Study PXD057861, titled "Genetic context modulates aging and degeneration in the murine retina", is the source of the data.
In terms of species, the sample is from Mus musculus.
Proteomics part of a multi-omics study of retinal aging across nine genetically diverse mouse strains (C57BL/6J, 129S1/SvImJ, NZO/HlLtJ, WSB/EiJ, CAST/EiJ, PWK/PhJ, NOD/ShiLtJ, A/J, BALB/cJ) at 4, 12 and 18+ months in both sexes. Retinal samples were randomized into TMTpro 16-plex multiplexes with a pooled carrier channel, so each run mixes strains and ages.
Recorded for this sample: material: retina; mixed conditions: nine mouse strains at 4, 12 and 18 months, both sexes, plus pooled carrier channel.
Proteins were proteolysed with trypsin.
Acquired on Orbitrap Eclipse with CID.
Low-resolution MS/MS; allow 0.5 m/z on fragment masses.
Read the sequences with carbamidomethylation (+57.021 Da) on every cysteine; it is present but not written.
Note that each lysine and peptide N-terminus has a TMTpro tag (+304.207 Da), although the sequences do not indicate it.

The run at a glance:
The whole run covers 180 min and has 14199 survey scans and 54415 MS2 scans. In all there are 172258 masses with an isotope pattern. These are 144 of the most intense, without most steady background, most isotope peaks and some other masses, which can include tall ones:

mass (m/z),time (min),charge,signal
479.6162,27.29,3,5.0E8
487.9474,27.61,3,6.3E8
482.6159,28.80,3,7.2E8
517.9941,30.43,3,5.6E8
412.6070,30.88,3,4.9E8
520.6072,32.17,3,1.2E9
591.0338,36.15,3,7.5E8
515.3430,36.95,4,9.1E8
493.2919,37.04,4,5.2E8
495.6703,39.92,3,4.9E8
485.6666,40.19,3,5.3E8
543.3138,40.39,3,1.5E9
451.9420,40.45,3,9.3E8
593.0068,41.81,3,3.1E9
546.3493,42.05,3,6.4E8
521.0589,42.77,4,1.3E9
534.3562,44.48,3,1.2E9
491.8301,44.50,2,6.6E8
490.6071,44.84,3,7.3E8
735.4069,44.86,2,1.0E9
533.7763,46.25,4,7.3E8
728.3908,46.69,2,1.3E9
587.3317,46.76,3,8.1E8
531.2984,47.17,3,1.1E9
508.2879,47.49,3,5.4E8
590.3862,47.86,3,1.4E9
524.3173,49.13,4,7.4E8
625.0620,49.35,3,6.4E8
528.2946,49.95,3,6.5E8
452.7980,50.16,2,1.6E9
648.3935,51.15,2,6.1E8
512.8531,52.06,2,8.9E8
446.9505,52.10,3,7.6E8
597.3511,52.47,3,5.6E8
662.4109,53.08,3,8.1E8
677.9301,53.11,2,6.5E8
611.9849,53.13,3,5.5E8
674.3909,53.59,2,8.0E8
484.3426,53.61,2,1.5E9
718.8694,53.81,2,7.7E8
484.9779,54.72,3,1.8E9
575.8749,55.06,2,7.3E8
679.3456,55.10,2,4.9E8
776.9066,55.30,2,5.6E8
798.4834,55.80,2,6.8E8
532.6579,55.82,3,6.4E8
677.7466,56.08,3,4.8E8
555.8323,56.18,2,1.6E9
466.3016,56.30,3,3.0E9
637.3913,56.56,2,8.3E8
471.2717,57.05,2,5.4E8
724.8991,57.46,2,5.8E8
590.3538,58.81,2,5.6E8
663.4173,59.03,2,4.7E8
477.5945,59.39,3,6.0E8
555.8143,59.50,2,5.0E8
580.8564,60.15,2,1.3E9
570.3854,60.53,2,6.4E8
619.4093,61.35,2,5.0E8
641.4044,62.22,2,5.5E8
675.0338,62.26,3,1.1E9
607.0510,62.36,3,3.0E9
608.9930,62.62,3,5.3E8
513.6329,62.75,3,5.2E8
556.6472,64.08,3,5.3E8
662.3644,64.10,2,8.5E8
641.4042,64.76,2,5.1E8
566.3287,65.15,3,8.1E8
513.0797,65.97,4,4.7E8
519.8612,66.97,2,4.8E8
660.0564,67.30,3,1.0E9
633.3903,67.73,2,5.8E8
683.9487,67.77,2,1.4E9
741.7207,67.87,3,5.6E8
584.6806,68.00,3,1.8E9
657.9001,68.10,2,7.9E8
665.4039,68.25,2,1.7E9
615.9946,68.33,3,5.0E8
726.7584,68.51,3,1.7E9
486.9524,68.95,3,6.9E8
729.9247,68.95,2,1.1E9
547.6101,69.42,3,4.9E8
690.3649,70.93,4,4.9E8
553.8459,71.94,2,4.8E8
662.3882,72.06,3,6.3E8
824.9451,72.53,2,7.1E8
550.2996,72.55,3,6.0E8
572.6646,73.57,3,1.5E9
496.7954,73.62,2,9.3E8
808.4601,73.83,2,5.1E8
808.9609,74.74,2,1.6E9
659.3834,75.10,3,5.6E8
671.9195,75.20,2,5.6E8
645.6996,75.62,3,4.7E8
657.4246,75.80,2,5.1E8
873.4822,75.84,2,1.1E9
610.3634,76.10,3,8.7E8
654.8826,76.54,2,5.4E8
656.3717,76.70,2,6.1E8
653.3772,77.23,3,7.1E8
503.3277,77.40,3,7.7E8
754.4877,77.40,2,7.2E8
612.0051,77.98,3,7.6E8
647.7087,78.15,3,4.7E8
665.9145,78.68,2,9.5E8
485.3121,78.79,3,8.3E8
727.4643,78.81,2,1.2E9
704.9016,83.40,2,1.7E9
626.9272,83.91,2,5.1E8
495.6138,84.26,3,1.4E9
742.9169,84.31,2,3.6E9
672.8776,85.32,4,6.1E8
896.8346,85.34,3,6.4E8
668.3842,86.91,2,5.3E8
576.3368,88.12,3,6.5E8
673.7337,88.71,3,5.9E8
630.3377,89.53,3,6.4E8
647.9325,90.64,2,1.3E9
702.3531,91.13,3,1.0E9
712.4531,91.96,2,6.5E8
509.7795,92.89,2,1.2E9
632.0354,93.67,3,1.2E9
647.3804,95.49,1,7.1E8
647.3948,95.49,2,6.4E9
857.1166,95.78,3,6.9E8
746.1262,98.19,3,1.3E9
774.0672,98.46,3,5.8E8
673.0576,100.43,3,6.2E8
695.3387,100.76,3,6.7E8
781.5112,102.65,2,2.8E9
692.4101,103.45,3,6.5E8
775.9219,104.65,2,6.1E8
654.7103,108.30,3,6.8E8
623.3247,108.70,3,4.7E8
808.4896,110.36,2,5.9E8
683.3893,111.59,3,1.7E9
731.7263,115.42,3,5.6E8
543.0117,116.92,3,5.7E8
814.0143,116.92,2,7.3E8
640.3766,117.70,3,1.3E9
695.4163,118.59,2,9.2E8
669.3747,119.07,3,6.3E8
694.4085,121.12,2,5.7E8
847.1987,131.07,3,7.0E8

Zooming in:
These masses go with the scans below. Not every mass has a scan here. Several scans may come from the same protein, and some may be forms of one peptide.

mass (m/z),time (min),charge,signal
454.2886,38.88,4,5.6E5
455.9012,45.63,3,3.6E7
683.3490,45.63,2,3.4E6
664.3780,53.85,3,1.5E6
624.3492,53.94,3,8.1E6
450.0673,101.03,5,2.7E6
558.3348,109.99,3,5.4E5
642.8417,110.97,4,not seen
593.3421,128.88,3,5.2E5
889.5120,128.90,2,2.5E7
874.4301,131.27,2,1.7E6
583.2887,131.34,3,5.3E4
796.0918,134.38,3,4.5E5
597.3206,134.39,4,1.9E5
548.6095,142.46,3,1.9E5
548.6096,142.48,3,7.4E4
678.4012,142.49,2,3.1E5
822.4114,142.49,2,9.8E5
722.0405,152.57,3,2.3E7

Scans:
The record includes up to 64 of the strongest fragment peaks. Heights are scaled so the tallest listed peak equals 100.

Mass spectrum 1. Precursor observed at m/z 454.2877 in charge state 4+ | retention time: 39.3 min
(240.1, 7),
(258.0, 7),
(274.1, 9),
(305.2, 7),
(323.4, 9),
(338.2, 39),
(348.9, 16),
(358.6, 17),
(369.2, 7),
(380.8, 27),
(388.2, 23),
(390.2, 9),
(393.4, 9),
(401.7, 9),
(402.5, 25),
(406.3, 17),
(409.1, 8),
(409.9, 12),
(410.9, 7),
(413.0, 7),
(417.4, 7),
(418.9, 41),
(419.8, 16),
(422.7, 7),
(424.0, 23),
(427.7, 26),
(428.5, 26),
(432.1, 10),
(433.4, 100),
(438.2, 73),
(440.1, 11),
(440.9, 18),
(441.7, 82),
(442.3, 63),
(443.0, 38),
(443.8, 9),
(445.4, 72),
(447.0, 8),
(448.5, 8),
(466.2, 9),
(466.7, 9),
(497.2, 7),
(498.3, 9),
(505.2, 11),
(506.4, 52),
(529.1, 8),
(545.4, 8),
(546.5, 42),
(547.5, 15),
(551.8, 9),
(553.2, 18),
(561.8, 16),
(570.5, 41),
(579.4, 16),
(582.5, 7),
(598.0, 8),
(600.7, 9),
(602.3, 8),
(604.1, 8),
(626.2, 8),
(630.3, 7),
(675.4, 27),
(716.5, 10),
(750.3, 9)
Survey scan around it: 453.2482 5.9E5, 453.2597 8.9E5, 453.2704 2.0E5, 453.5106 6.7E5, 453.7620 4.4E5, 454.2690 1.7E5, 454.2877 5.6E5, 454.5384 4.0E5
Fragment ions:
y2++ 442.3
y3++ 506.4
y4++ 570.5
b1 433.4
b2 546.5
b3 675.4
b4++ 402.5
b2 iso1 547.5
Candidates, best first:
1. QIEQQKK [95%]

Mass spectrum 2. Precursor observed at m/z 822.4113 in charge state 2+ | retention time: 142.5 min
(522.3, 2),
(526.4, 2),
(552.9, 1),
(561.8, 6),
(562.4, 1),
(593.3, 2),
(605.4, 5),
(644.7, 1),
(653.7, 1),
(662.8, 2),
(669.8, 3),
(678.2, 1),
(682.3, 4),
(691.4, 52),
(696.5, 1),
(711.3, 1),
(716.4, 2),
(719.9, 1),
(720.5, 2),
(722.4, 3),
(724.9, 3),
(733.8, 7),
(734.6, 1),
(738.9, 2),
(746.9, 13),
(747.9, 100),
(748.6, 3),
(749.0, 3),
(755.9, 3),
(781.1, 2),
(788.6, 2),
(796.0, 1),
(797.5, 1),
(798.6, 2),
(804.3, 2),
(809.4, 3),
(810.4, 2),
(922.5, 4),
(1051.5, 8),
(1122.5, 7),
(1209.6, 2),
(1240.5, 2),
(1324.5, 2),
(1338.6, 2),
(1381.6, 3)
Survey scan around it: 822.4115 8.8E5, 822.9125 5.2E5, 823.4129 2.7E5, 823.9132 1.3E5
Fragment ions:
b4 809.4
b5 922.5
b6 1051.5
b7 1122.5
b8 1209.6
b10 1381.6
b4 iso1 810.4
Candidates, best first:
1. FDEILEASDGIM [90%]

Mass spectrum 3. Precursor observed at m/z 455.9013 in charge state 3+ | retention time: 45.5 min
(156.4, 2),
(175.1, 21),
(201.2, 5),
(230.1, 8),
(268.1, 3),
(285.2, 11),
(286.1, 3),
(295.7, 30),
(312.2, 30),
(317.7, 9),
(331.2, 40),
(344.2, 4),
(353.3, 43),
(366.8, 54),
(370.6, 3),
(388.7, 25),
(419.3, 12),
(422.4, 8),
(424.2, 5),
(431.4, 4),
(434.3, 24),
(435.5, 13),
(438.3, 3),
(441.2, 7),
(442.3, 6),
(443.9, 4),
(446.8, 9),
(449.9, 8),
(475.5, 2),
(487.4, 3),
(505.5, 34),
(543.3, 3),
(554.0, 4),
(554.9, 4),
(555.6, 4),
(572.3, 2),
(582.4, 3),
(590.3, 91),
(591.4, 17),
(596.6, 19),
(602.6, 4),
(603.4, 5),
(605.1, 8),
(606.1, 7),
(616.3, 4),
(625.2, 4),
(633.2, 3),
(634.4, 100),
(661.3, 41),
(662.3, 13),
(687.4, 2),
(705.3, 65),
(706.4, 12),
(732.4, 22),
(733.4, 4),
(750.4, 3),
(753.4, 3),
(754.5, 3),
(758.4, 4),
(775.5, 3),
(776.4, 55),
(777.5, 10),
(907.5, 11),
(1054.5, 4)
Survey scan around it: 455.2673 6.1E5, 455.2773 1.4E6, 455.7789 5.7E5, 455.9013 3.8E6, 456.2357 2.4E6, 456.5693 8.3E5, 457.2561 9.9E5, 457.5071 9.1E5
Fragment ions:
y1 175.1
y2 312.2
y3++ 230.1
y4 590.3
y4++ 295.7
y5 661.3
y5++ 331.2
y6 732.4
y6++ 366.8
y7++ 431.4
b1 434.3
b2 505.5
b3 634.4
b3++ 317.7
b4 705.3
b4++ 353.3
b5 776.4
b5++ 388.7
b6 907.5
b7 1054.5
b8++ 596.6
y3-H2O 441.2
y7-H2O++ 422.4
b2-H2O 487.4
b3-H2O 616.3
b4-H2O 687.4
b4-H2O++ 344.2
b5-H2O 758.4
y4 iso1 591.4
y5 iso1 662.3
b4 iso1 706.4
y6 iso1 733.4
b5 iso1 777.5
Candidates, best first:
1. EAEAAMFHR [99%]

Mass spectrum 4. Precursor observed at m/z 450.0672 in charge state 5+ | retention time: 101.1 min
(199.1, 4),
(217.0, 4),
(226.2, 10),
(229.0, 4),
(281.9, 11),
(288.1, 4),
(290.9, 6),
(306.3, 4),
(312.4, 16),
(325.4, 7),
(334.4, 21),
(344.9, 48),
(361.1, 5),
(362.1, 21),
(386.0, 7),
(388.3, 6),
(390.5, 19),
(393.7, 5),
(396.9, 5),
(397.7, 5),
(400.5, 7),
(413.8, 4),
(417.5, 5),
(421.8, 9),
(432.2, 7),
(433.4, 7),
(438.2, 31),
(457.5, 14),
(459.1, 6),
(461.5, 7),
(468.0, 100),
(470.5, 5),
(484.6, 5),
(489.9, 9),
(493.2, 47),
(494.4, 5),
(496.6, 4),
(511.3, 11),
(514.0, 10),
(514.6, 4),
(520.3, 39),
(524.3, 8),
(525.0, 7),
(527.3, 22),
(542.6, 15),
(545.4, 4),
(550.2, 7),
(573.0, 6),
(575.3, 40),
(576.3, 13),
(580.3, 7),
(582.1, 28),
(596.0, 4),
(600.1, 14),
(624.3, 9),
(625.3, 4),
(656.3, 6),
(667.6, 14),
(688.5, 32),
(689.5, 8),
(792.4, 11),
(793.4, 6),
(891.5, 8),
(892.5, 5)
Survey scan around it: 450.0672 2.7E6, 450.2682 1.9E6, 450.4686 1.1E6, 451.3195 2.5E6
Fragment ions:
y1++ 226.2
y2 580.3
y6++ 468.0
y8++ 582.1
b1 362.1
b3 575.3
b4 688.5
b4++ 344.9
b6++ 421.8
b7++ 457.5
b8++ 493.2
b9++ 542.6
b10++ 600.1
y3++ or a1 334.4
b3 iso1 576.3
b4 iso1 689.5
Candidates, best first:
1. GVNLPGAAVDLPAVSEK picked at isotope +1 [99%]

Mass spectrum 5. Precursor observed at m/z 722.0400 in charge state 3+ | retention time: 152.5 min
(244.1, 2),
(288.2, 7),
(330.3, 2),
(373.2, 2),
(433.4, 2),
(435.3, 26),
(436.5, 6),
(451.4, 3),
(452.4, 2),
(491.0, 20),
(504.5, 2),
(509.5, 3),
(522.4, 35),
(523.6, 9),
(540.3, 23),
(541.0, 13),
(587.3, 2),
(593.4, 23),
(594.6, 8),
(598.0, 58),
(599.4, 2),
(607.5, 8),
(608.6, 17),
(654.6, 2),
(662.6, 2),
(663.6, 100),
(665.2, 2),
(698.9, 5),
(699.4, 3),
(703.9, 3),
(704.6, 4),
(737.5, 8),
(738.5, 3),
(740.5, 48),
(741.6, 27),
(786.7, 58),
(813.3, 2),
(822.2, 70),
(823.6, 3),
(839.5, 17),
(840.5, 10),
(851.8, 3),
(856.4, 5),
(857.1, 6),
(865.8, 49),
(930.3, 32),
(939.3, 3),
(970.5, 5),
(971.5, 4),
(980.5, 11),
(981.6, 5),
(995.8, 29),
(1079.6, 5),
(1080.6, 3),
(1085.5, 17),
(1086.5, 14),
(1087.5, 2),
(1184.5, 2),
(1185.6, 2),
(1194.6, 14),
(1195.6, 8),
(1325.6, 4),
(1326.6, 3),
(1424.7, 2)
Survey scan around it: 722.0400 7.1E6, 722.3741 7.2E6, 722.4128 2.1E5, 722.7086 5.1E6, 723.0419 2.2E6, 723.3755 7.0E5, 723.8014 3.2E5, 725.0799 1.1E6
Fragment ions:
y2 288.2
y3 435.3
y4 522.4
y5 593.4
y6 740.5
y7 839.5
y8 970.5
y9 1085.5
b2 509.5
b3 608.6
b4 737.5
b6 980.5
b6++ 491.0
b7 1079.6
b7++ 540.3
b8 1194.6
b8++ 598.0
b9 1325.6
b9++ 663.6
b10 1424.7
b11++ 786.7
b12++ 822.2
b13++ 865.8
b14++ 939.3
b15++ 995.8
b9-H2O++ 654.6
b10-H2O++ 703.9
b14-H2O++ 930.3
y3 iso1 436.5
y4 iso1 523.6
y5 iso1 594.6
b4 iso1 738.5
y6 iso1 741.6
y7 iso1 840.5
b6 iso1 981.6
b7 iso1 1080.6
y9 iso1 1086.5
b8 iso1 1195.6
b9 iso1 1326.6
Candidates, best first:
1. FGVEQDVDMVFASFIR [99%]

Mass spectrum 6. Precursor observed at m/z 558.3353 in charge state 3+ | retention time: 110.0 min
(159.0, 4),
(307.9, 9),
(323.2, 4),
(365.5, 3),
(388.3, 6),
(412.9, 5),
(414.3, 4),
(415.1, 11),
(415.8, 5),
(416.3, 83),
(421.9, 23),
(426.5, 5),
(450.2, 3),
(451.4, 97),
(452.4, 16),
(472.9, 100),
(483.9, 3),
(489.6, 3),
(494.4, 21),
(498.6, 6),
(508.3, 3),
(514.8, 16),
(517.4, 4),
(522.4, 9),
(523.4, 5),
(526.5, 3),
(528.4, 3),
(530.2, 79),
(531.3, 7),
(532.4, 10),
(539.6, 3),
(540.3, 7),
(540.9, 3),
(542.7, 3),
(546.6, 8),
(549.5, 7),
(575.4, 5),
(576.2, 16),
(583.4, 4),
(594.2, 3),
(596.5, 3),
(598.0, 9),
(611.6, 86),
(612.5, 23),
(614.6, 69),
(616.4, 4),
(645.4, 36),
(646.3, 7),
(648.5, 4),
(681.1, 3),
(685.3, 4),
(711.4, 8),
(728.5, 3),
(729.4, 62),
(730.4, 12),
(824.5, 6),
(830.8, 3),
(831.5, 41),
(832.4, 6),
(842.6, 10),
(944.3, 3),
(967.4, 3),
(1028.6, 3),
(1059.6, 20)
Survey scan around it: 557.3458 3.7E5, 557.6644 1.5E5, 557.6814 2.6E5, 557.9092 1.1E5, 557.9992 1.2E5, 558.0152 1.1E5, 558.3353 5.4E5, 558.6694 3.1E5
Fragment ions:
y1 451.4
y2++ 307.9
y3 729.4
y4 842.6
y4++ 421.9
y5 1028.6
y5++ 514.8
b2 532.4
b3 645.4
b4 831.5
b4++ 416.3
b5++ 472.9
b6 1059.6
b6++ 530.2
b7++ 611.6
y2-H2O 596.5
y3-H2O 711.4
y4-H2O 824.5
immonium W 159.0
y1 iso1 452.4
b3 iso1 646.3
y3 iso1 730.4
b4 iso1 832.4
Candidates, best first:
1. NILWLDYK [99%]

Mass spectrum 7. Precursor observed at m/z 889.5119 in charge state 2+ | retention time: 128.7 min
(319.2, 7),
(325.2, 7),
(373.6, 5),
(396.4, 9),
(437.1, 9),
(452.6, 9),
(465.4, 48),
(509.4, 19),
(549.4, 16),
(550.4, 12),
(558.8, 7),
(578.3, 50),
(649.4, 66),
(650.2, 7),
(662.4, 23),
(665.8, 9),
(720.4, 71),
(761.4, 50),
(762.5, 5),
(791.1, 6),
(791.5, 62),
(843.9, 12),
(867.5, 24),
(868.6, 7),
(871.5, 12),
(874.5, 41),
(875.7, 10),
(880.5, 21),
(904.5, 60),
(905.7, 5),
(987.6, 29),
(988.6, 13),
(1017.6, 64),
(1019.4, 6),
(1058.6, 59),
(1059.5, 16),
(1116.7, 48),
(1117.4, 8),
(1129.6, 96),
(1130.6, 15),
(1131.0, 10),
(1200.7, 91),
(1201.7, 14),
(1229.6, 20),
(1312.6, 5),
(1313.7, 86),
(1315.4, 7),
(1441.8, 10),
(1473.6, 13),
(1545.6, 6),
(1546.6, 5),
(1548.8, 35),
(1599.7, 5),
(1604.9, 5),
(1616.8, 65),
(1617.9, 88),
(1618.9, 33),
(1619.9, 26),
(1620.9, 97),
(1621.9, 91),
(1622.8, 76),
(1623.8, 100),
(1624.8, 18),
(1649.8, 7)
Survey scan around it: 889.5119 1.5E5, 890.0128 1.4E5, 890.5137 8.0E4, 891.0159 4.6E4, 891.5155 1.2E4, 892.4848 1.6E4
Fragment ions:
y3 319.2
y5 549.4
y6 662.4
y7 761.4
y8 874.5
y9 987.6
y10 1058.6
y11 1129.6
y12 1200.7
y13 1313.7
b1 465.4
b2 578.3
b3 649.4
b4 720.4
b5 791.5
b6 904.5
b7 1017.6
b8 1116.7
b9 1229.6
b11-H2O 1441.8
a1 437.1
precursor-H2O++ 880.5
b3 iso1 650.2
y7 iso1 762.5
b6 iso1 905.7
y9 iso1 988.6
y10 iso1 1059.5
y11 iso1 1130.6
y12 iso1 1201.7
Candidates, best first:
1. CLAAALIVLTESGR [99%]

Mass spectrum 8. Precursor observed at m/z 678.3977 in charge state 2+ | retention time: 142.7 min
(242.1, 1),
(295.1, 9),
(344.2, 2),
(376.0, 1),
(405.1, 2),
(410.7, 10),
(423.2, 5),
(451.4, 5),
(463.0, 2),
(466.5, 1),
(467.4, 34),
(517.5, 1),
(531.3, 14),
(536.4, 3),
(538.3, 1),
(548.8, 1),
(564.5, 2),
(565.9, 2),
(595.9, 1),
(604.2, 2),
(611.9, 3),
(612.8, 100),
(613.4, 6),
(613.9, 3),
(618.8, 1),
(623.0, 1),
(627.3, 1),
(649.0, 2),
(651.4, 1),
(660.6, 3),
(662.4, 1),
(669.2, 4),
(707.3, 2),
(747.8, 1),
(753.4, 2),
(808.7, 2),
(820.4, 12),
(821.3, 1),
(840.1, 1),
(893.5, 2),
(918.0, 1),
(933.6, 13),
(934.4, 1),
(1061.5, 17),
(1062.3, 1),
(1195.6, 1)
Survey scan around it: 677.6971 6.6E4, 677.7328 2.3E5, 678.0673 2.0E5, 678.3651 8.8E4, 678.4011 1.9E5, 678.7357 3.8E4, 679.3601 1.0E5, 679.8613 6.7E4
Fragment ions:
y2 295.1
y3 423.2
y4 536.4
y7 893.5
b5 820.4
b6 933.6
b7 1061.5
precursor-H2O++ 669.2
b5 iso1 821.3
Candidates, best first:
1. ASPFLLQYI [99%]

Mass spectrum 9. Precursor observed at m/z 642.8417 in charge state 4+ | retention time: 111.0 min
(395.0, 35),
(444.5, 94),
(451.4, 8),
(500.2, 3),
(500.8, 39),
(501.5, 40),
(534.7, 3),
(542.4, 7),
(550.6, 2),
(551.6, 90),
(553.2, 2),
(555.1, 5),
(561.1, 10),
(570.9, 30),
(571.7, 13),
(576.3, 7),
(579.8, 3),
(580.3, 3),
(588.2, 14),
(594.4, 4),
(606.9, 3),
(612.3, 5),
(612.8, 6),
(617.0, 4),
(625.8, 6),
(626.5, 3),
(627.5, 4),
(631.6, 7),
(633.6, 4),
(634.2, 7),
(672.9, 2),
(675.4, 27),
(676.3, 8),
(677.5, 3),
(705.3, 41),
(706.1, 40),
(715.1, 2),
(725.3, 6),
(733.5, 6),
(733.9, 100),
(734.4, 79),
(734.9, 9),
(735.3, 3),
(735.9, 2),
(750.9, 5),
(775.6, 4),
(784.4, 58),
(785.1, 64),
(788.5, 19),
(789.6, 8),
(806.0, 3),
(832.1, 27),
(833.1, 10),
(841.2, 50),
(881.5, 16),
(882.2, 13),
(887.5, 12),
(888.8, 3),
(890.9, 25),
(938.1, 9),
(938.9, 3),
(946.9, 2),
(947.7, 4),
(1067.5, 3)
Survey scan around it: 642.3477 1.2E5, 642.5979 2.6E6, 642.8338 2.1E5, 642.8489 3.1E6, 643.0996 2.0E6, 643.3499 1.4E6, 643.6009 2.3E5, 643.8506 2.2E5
Fragment ions:
y10++ 534.7
y11++ 612.8
y13++ 734.4
y14++ 785.1
y15++ 841.2
y17++ 947.7
b3 576.3
b4 675.4
b5 788.5
b6 887.5
b10++ 672.9
b11++ 750.9
y16-H2O++ 882.2
y16++ or b15-H2O++ 890.9
b4 iso1 676.3
b5 iso1 789.6
Candidates, best first:
1. GDVVIVLTGWRPGSGFTN[+0.9840]TMR [60%]
2. GDVVIVLTGWRPGSGFTNTMR picked at isotope +1 [15%]

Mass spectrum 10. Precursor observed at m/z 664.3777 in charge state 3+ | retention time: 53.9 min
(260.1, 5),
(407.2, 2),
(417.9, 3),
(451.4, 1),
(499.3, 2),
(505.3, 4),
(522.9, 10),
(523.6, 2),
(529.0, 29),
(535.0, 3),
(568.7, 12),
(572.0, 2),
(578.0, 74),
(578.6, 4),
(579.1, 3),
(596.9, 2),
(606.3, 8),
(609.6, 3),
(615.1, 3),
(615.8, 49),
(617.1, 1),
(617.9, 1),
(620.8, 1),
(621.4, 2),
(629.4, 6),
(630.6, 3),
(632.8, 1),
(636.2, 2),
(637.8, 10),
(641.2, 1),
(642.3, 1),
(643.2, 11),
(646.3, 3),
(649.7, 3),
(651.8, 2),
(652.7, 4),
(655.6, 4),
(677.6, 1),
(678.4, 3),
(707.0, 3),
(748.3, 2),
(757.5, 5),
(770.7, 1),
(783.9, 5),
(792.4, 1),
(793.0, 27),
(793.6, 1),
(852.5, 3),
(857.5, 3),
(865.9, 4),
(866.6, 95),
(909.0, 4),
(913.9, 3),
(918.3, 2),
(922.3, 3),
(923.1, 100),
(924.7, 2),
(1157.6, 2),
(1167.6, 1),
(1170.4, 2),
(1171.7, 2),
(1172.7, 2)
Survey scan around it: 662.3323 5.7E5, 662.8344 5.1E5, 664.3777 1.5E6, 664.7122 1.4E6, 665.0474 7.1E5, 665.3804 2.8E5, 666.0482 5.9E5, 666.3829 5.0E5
Fragment ions:
y2 260.1
y11 1157.6
b2++ 417.9
b4++ 535.0
b6++ 643.2
b7++ 678.4
b8++ 707.0
b9++ 757.5
b10++ 793.0
b10+++ 529.0
b11++ 866.6
b11+++ 578.0
b12++ 923.1
b12+++ 615.8
b11-H2O++ 857.5
Candidates, best first:
1. PKPHSEAGTAFIQ [99%]

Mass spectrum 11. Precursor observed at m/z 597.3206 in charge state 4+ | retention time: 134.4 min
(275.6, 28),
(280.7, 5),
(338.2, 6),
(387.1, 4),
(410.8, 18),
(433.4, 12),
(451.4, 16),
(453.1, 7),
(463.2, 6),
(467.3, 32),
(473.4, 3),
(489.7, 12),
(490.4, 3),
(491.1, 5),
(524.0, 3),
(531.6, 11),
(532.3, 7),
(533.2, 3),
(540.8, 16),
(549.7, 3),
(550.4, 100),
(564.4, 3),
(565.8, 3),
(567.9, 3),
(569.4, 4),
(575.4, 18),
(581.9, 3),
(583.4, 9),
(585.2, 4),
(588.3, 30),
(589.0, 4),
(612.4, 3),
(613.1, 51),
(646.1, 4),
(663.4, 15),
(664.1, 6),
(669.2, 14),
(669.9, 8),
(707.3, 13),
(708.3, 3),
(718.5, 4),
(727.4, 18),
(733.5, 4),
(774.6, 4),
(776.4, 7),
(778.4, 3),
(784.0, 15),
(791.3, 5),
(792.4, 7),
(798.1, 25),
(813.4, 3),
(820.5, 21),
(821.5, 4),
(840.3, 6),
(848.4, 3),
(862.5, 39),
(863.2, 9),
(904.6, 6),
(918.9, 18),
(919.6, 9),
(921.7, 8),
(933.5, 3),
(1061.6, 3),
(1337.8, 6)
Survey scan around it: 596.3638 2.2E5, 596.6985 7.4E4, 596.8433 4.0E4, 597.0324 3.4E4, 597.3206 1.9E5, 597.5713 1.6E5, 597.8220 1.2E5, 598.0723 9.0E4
Relative to scan 8, this peptide measures about 1030.47 Da heavier. Shared peaks include that scan's b5, b6 and b7.
Fragment ions:
y2 338.2
y3 453.1
y4 550.4
y4++ 275.6
y5 663.4
y6 792.4
y9++ 581.9
y11++ 727.4
y12++ 784.0
y13++ 840.3
b2 463.2
b4 707.3
b5 820.5
b5++ 410.8
b6 933.5
b6++ 467.3
b7 1061.6
b7++ 531.6
b8++ 613.1
b9 1337.8
b9++ 669.2
b10++ 733.5
b11++ 798.1
b12++ 862.5
b13++ 918.9
b4 iso1 708.3
b5 iso1 821.5
Candidates, best first:
1. ASPFLLQYIQEEIPDYR [99%]

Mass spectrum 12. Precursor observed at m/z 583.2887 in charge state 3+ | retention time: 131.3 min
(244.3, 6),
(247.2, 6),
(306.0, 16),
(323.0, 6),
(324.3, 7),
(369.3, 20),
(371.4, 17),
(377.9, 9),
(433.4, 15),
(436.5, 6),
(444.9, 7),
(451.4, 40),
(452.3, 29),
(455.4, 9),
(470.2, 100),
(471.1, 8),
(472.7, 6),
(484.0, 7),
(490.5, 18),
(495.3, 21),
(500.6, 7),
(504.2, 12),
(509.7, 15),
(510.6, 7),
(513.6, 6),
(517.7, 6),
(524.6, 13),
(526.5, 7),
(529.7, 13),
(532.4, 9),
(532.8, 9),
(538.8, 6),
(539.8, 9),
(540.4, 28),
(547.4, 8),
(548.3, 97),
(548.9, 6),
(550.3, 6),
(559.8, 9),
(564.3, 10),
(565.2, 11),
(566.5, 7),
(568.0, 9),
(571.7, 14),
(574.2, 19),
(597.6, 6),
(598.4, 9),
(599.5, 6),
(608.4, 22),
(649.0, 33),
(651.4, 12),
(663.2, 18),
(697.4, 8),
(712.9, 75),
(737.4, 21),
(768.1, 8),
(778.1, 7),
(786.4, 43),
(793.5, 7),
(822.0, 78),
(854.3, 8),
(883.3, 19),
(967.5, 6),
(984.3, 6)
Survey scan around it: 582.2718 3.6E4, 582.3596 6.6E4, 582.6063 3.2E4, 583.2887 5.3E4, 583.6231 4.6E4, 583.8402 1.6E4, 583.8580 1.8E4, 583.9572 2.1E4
Relative to scan 5, this peptide measures about 416.25 Da lighter. The peaks in common include scan 5's b3, b4, b7++, b9++, b11++ and b12++. Moved by the same mass: that scan's y6 to 324.3 (y3 here).
Fragment ions:
y3 324.3
y8 883.3
b3 608.4
b4 737.4
b7++ 540.4
b9++ 663.2
b10++ 712.9
b11++ 786.4
b12++ 822.0
b5++ or y8-H2O++ 433.4
Candidates, best first:
1. FGVEQDVDMVFAS [90%]

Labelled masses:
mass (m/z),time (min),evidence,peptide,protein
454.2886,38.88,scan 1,QIEQQKK,Atp6v1e1 (or a close relative)
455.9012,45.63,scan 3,EAEAAMFHR,a variant or close relative of Pkm
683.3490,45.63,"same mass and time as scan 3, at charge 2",EAEAAMFHR,a variant or close relative of Pkm
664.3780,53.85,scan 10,PKPHSEAGTAFIQ,Pkm
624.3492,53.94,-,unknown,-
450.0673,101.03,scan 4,GVNLPGAAVDLPAVSEK picked at isotope +1,Pkm
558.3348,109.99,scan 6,NILWLDYK,Pkm
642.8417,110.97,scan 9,GDVVIVLTGWRPGSGFTN[+0.9840]TMR (uncertain),"Pkm, if the peptide is right"
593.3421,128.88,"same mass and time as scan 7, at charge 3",CLAAALIVLTESGR,a variant or close relative of Pkm
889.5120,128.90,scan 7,CLAAALIVLTESGR,a variant or close relative of Pkm
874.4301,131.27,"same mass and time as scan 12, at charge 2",FGVEQDVDMVFAS,Pkm
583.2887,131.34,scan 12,FGVEQDVDMVFAS,Pkm
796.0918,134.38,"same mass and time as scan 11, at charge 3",ASPFLLQYIQEEIPDYR,Prpsap2
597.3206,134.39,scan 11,ASPFLLQYIQEEIPDYR,Prpsap2
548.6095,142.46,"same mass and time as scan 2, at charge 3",FDEILEASDGIM,Pkm
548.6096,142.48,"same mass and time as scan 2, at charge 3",FDEILEASDGIM,Pkm
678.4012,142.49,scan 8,ASPFLLQYI,Prpsap2 (or a close relative)
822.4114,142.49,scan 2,FDEILEASDGIM,Pkm
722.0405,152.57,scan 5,FGVEQDVDMVFASFIR,Pkm

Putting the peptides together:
- Scans 2, 3, 4, 5, 6, 7, 10 and 12: 8 peptides of Pyruvate kinase PKM (Pkm, P52480) or of its close relatives. Scan 9 may belong here too.
- Scans 8 and 11: 2 peptides of Phosphoribosyl pyrophosphate synthase-associated protein 2 (Prpsap2, Q8R574). These scans cover residues 165-181 of its 369 residues. 1 of the peptides could also come from a close relative.